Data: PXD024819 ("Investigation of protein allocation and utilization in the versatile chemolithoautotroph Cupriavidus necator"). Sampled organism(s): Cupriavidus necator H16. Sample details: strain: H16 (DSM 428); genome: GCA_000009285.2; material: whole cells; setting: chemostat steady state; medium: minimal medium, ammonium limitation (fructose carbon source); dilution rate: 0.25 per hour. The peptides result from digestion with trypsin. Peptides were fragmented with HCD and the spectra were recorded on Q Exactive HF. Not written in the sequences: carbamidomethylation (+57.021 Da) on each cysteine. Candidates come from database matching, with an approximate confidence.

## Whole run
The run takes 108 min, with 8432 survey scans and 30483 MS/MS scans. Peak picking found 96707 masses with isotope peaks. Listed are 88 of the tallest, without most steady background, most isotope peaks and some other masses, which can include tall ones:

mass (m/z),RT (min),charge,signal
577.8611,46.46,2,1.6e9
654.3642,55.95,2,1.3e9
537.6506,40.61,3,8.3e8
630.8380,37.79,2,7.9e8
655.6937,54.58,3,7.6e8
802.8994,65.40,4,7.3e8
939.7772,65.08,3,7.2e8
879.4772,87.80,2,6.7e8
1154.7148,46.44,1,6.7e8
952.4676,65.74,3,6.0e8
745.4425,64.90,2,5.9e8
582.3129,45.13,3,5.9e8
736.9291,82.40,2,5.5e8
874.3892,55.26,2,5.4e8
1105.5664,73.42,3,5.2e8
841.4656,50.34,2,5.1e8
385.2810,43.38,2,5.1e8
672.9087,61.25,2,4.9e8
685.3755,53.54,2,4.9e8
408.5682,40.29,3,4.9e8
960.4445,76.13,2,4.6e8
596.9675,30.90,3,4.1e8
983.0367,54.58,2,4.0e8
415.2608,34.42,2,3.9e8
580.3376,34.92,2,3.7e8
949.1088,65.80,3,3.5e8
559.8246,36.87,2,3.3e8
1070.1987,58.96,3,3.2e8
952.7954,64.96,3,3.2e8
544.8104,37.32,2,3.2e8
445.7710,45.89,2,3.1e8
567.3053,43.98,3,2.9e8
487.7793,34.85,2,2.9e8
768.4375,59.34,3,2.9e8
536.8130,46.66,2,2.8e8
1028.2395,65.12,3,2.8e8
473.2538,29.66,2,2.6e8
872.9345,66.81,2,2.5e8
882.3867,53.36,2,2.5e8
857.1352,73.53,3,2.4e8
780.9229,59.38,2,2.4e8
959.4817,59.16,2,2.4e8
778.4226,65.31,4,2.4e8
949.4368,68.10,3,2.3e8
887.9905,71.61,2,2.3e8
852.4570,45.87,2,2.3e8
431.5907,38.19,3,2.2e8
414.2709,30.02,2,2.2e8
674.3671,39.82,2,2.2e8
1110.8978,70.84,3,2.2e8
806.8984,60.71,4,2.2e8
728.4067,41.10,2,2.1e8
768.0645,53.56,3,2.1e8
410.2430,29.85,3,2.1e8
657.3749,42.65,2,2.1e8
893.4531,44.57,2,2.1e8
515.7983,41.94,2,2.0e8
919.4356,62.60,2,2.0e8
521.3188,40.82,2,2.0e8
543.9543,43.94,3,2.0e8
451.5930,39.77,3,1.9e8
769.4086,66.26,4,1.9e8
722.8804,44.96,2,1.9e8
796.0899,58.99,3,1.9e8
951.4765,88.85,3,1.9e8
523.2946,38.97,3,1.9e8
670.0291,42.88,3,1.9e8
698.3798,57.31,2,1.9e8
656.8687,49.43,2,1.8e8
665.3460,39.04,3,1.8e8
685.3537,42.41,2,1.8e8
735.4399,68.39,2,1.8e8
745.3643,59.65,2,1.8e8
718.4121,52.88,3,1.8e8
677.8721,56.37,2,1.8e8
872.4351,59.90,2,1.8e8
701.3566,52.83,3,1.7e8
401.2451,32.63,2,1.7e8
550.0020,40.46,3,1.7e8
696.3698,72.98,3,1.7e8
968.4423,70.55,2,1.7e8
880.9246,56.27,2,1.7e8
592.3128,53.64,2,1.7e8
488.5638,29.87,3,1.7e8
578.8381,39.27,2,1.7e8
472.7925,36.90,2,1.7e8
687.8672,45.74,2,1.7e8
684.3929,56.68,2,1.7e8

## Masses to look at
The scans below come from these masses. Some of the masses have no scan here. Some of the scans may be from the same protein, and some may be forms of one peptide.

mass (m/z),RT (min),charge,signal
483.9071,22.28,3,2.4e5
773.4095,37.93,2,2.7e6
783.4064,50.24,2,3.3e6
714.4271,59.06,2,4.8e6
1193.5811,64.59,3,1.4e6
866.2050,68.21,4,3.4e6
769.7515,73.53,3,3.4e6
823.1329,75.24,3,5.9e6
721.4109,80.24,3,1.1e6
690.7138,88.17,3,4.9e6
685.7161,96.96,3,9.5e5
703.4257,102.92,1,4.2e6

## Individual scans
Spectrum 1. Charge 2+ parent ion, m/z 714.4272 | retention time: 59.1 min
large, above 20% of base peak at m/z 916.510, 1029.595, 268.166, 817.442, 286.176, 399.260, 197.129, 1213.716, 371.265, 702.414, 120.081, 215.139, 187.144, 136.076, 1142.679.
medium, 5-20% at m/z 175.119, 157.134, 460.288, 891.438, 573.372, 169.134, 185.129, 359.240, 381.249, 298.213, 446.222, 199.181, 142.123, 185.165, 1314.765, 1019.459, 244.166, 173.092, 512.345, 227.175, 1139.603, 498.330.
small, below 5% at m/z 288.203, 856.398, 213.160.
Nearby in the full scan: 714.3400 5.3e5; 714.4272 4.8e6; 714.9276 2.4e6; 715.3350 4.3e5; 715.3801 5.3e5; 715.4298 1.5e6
Explained peaks: 175.119 [y1] | 288.203 [y2] | 359.240 [y3] | 460.288 [y4] | 573.372 [y5] | 702.414 [y6] | 817.442 [y7] | 916.510 [y8] | 1029.595 [y9] | 1142.679 [y10] | 1213.716 [y11] | 1314.765 [y12] | 215.139 [b2] | 286.176 [b3] | 399.260 [b4] | 512.345 [b5] | 197.129 [b2-H2O] | 268.166 [b3-H2O] | 381.249 [b4-H2O] | 187.144 [a2] | 371.265 [a4] | 157.134 [int AI-CO] | 173.092 [int TA] | 185.129 [int AI] | 185.165 [int IV-CO] | 199.181 [int II-CO] | 213.160 [int IV] | 227.175 [int II] | 298.213 [int AII]
Assignment: ITAIIVDELTAIR
Confidence in the match: secure, 99%
From: DNA gyrase subunit A (gyrA, Q0KDI5)

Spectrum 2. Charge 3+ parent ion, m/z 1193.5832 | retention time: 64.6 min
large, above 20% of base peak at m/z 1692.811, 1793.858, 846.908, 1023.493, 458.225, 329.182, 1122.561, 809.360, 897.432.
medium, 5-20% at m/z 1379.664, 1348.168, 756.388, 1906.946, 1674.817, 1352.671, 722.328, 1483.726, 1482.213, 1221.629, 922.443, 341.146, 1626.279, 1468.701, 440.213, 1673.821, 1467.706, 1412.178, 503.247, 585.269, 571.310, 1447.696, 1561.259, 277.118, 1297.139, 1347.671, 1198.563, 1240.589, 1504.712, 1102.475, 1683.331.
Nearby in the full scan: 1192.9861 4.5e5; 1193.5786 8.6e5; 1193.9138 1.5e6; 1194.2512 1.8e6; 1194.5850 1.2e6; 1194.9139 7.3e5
Explained peaks: 585.269 [y5] | 722.328 [y6] | 809.360 [y7] | 922.443 [y8] | 1023.493 [y9] | 1122.561 [y10] | 1221.629 [y11] | 1352.671 [y12] | 1467.706 [y13] | 1692.811 [y15] | 846.908 [y15²⁺] | 1793.858 [y16] | 897.432 [y16²⁺] | 1906.946 [y17] | 1240.589 [y22²⁺] | 1297.139 [y23²⁺] | 1412.178 [y25²⁺] | 1447.696 [y26²⁺] | 1504.712 [y27²⁺] | 1561.259 [y28²⁺] | 329.182 [b3] | 458.225 [b4] | 571.310 [b5] | 756.388 [b7] | 503.247 [y9-H2O²⁺] | 1673.821 [y30-NH3²⁺] | 440.213 [b4-H2O] | 341.146 [int PQD] | 1468.701 [y13 iso1]
Assignment: SQIELNATELDTEDLITPQDMVVTLSHSGYMK
Confidence in the match: secure, 99%
From: DNA gyrase subunit A (gyrA, Q0KDI5)

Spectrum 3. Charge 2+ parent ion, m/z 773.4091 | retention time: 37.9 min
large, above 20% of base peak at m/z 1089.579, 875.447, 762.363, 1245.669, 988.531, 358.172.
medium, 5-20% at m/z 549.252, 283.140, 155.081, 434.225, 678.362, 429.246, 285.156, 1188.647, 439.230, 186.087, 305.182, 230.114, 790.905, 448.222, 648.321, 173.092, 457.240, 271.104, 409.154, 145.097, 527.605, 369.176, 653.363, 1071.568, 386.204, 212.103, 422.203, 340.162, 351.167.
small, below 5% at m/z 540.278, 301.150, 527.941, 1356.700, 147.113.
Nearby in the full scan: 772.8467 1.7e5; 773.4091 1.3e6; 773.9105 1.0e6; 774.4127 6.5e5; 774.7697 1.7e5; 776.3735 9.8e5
Explained peaks: 147.113 [y1] | 305.182 [y3] | 434.225 [y4] | 549.252 [y5] | 648.321 [y6] | 762.363 [y7] | 875.447 [y8] | 988.531 [y9] | 1089.579 [y10] | 1188.647 [y11] | 1245.669 [y12] | 173.092 [b2] | 301.150 [b3] | 358.172 [b4] | 457.240 [b5] | 1071.568 [y10-H2O] | 1356.700 [y13-NH3] | 678.362 [y13-H2O²⁺] | 155.081 [b2-H2O] | 283.140 [b3-H2O] | 340.162 [b4-H2O] | 439.230 [b5-H2O] | 540.278 [b6-H2O] | 653.363 [b7-H2O] | 145.097 [a2] | 429.246 [a5] | 186.087 [int QG] | 212.103 [int TQ-H2O] | 230.114 [int TQ] | 285.156 [int QGV] | 386.204 [int TQGV]
Assignment: ATQGVTLINVDEGTK
Confidence in the match: secure, 99%
From: DNA gyrase subunit A (gyrA, Q0KDI5)

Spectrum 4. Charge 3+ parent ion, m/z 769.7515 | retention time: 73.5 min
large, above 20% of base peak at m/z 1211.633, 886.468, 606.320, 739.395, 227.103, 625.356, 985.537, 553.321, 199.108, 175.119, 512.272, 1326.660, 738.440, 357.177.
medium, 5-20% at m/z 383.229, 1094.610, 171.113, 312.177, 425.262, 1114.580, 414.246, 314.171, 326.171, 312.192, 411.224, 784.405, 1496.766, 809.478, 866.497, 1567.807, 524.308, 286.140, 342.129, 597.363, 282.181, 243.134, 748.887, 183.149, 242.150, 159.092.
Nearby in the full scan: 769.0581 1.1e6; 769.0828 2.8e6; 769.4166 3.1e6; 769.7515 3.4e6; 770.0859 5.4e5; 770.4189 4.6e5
Explained peaks: 175.119 [y1] | 312.177 [y2] | 425.262 [y3] | 553.321 [y4] | 739.395 [y5] | 886.468 [y6] | 985.537 [y7] | 1114.580 [y8] | 1211.633 [y9] | 606.320 [y9²⁺] | 1326.660 [y10] | 1496.766 [y12] | 748.887 [y12²⁺] | 1567.807 [y13] | 784.405 [y13²⁺] | 199.108 [b2] | 312.192 [b3] | 383.229 [b4] | 512.272 [b5] | 625.356 [b6] | 738.440 [b7] | 809.478 [b8] | 866.497 [b9] | 1094.610 [b11] | 171.113 [a2] | 597.363 [a6] | 227.103 [int PE] | 242.150 [int QI] | 243.134 [int EL] | 282.181 [int PLA] | 286.140 [int GLD] | 314.171 [int LAE] | 326.171 [int LDP] | 342.129 [int DPE] | 357.177 [int AGLD] | 411.224 [int PLAE] | 524.308 [int PLAEL] | 159.092 [imm W]
Assignment: TPLAELIAGLDPEVFWQIHR picked at isotope +2
Confidence in the match: probable, 95%
From: Response regulator containing a LytTR DNA-binding domain (H16_A3389, Q0K6B3)

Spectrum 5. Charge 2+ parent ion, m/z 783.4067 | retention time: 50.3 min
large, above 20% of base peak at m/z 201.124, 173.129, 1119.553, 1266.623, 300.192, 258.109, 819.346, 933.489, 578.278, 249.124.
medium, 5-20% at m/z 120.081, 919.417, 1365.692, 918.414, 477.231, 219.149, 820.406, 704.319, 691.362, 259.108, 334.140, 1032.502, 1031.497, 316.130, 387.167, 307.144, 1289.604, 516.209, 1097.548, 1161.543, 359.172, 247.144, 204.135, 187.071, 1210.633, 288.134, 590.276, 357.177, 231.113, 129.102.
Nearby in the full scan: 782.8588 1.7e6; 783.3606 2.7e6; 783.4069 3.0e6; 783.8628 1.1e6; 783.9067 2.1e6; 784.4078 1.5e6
Explained peaks: 204.135 [y2] | 477.231 [y5] | 578.278 [y6] | 691.362 [y7] | 820.406 [y8] | 933.489 [y9] | 1119.553 [y11] | 1266.623 [y12] | 1365.692 [y13] | 201.124 [b2] | 300.192 [b3] | 129.102 [y1-H2O] | 173.129 [a2] | 187.071 [int GE] | 219.149 [int VF-CO] | 247.144 [int VF] | 120.081 [imm F]
Assignment: TVVFGEIELTGTDGK
Confidence in the match: secure, 99%
From: PaaI family thioesterase (H16_A3722, Q0K5E3)
Apparently also in the isolation window: EFGAELVDGGPWCK/2 at m/z 782.86, with 307.144 [y2] | 334.140 [b3] | 590.276 [y4] | 704.319 [y6] | 819.346 [y7] | 918.414 [y8] | 1031.497 [y9]

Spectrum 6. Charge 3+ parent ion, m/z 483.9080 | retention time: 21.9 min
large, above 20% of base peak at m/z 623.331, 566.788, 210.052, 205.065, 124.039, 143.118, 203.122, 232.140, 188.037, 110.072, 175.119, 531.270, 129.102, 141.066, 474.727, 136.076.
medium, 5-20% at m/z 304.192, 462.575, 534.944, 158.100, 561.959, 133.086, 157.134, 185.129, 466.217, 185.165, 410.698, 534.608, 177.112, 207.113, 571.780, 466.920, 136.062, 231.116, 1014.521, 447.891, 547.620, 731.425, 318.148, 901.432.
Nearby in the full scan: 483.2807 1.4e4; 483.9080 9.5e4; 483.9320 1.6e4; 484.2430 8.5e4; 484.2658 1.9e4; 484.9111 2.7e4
Explained peaks: 175.119 [y1] | 232.140 [y2] | 410.698 [y7²⁺] | 474.727 [y8²⁺] | 531.270 [y9²⁺] | 566.788 [y10²⁺] | 623.331 [y11²⁺] | 205.065 [b2] | 318.148 [b3] | 466.217 [y8-NH3²⁺] | 141.066 [b2-CH4SO] | 462.575 [p-CH4SO³⁺] | 157.134 [int IA-CO] | 185.129 [int IA]
Assignment: GM(ox)IAIQTSERN(deam)GR
Confidence in the match: secure, 98%
From: DNA gyrase subunit A (gyrA, Q0KDI5)

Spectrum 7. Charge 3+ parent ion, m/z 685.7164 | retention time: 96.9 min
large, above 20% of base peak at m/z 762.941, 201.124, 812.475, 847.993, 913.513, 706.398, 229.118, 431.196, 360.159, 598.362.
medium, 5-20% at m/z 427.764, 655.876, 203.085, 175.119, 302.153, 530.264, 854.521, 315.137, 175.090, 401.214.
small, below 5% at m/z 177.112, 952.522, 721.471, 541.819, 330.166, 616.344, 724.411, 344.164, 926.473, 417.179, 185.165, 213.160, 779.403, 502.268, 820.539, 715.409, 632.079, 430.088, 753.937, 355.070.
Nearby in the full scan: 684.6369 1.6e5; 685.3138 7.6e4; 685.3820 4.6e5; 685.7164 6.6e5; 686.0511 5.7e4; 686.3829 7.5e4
Explained peaks: 175.119 [y1] | 401.214 [y3] | 854.521 [y7] | 427.764 [y7²⁺] | 541.819 [y9²⁺] | 598.362 [y10²⁺] | 655.876 [y11²⁺] | 706.398 [y12²⁺] | 762.941 [y13²⁺] | 812.475 [y14²⁺] | 847.993 [y15²⁺] | 913.513 [y16²⁺] | 229.118 [b2] | 360.159 [b3] | 431.196 [b4] | 530.264 [b5] | 724.411 [y6-NH3] | 952.522 [y8-NH3] | 753.937 [y13-H2O²⁺] | 201.124 [a2] | 502.268 [a5] | 175.090 [int MA-CO] | 185.165 [int VI-CO] | 203.085 [int MA] | 213.160 [int VI] | 302.153 [int MAV] | 330.166 [int ITD]
Assignment: DIMAVITDLLDILARPER picked at isotope +1
Confidence in the match: secure, 99%
From: DNA gyrase subunit A (gyrA, Q0KDI5)

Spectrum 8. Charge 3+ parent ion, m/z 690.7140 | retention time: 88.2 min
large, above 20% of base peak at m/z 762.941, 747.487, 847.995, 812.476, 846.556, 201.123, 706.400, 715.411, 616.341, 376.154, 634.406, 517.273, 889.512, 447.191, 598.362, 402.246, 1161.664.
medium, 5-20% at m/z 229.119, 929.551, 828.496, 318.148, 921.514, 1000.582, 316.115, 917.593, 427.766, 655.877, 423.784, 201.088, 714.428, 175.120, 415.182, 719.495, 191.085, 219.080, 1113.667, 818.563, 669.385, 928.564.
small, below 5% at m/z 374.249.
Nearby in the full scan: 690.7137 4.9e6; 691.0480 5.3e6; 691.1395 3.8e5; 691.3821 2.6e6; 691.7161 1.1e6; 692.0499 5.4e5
Explained peaks: 175.120 [y1] | 427.766 [y7²⁺] | 598.362 [y10²⁺] | 655.877 [y11²⁺] | 706.400 [y12²⁺] | 762.941 [y13²⁺] | 812.476 [y14²⁺] | 847.995 [y15²⁺] | 921.514 [y16²⁺] | 229.119 [b2] | 376.154 [b3] | 447.191 [b4] | 889.512 [y16-CH4SO²⁺] | 201.123 [a2] | 669.385 [p-CH4SO³⁺] | 191.085 [int M(ox)A-CO] | 219.080 [int M(ox)A] | 318.148 [int M(ox)AV]
Assignment: DIM(ox)AVITDLLDILARPER
Confidence in the match: secure, 99%
From: DNA gyrase subunit A (gyrA, Q0KDI5)

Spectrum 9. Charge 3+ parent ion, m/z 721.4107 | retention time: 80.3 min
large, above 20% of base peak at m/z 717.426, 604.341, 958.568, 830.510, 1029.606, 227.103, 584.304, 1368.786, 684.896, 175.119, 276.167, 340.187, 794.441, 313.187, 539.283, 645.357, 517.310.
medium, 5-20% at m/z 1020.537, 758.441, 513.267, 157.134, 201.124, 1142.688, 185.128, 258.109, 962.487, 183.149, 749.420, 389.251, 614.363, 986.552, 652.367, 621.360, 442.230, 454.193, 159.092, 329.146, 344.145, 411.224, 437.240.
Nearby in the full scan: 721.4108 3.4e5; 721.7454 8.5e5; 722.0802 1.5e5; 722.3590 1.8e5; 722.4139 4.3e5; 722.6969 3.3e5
Explained peaks: 175.119 [y1] | 276.167 [y2] | 389.251 [y3] | 517.310 [y4] | 604.341 [y5] | 717.426 [y6] | 830.510 [y7] | 958.568 [y8] | 1029.606 [y9] | 1142.688 [y10] | 1368.786 [y12] | 684.896 [y12²⁺] | 185.128 [b2] | 313.187 [b3] | 442.230 [b4] | 513.267 [b5] | 584.304 [b6] | 794.441 [b8] | 1020.537 [b10] | 157.134 [a2] | 201.124 [int LS] | 227.103 [int PE] | 258.109 [int QE] | 329.146 [int QEA] | 340.187 [int LPE] | 411.224 [int PELA] | 437.240 [int PLPE] | 539.283 [int PELAQ] | 621.360 [int PLPELA] | 652.367 [int PELAQL]
Assignment: ALQEAAPLPELAQLLSQLTR
Confidence in the match: secure, 99%
From: Response regulator containing a LytTR DNA-binding domain (H16_A3389, Q0K6B3)

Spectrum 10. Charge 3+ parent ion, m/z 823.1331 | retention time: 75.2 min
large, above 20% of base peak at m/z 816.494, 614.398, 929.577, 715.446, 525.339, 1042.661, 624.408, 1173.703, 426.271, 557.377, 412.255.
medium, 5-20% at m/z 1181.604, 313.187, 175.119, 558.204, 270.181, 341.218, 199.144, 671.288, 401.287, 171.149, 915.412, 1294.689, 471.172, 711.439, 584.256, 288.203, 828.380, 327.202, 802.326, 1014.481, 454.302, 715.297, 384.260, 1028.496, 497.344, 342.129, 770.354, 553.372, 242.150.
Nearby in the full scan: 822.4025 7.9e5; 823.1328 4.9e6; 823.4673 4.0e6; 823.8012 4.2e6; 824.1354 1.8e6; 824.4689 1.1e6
Explained peaks: 175.119 [y1] | 288.203 [y2] | 401.287 [y3] | 557.377 [y5] | 614.398 [y6] | 715.446 [y7] | 816.494 [y8] | 929.577 [y9] | 1042.661 [y10] | 1173.703 [y11] | 199.144 [b2] | 270.181 [b3] | 341.218 [b4] | 412.255 [b5] | 525.339 [b6] | 624.408 [b7] | 711.439 [b8] | 1181.604 [b12] | 1294.689 [b13] | 384.260 [y3-NH3] | 171.149 [a2] | 497.344 [a6] | 242.150 [int VAA] | 313.187 [int VAAA] | 327.202 [int AAAL] | 342.129 [int PED] | 471.172 [int PEDE] | 584.256 [int PEDEI] | 715.297 [int PEDEIM]
Assignment: VVAAALVSPEDEIMLITTGGVLIR
Confidence in the match: secure, 99%
From: DNA gyrase subunit A (gyrA, Q0KDI5)

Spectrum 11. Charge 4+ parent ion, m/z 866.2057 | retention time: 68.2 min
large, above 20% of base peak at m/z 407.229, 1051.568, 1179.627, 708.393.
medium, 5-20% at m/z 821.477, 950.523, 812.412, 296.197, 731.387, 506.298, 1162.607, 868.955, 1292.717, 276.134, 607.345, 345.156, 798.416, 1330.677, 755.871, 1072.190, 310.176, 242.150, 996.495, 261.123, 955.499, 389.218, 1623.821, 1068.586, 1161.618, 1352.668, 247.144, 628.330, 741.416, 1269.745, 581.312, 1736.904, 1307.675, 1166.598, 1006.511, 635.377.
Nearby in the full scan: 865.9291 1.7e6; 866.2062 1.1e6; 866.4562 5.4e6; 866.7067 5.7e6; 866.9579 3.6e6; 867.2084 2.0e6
Explained peaks: -
Assignment: unidentified

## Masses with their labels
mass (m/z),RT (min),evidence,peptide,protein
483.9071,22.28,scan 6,GM(ox)IAIQTSERN(deam)GR,gyrA
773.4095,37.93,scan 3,ATQGVTLINVDEGTK,gyrA
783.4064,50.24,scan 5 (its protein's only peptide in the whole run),TVVFGEIELTGTDGK,PaaI family thioesterase (Q0K5E3) (rests on one peptide)
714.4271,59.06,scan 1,ITAIIVDELTAIR,gyrA
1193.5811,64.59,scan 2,SQIELNATELDTEDLITPQDMVVTLSHSGYMK,gyrA
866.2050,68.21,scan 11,no label,-
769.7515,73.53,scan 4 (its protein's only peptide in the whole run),TPLAELIAGLDPEVFWQIHR picked at isotope +2,Response regulator containing a LytTR DNA-binding domain (Q0K6B3) (rests on one peptide)
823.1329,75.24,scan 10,VVAAALVSPEDEIMLITTGGVLIR,gyrA
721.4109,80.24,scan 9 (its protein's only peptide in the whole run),ALQEAAPLPELAQLLSQLTR,Response regulator containing a LytTR DNA-binding domain (Q0K6B3) (rests on one peptide)
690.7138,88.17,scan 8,DIM(ox)AVITDLLDILARPER,gyrA
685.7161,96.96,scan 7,DIMAVITDLLDILARPER picked at isotope +1,gyrA
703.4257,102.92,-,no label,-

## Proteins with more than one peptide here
- Scans 1, 2, 3, 6, 7, 8 and 10: 6 peptides of DNA gyrase subunit A (gyrA, Q0KDI5). These scans cover residues 487-517, 526-557, 787-823 and 835-849 of its 888 residues.
- Scans 4 and 9: 2 peptides of Response regulator containing a LytTR DNA-binding domain (H16_A3389, Q0K6B3). These scans cover residues 118-137 and 190-209 of its 253 residues.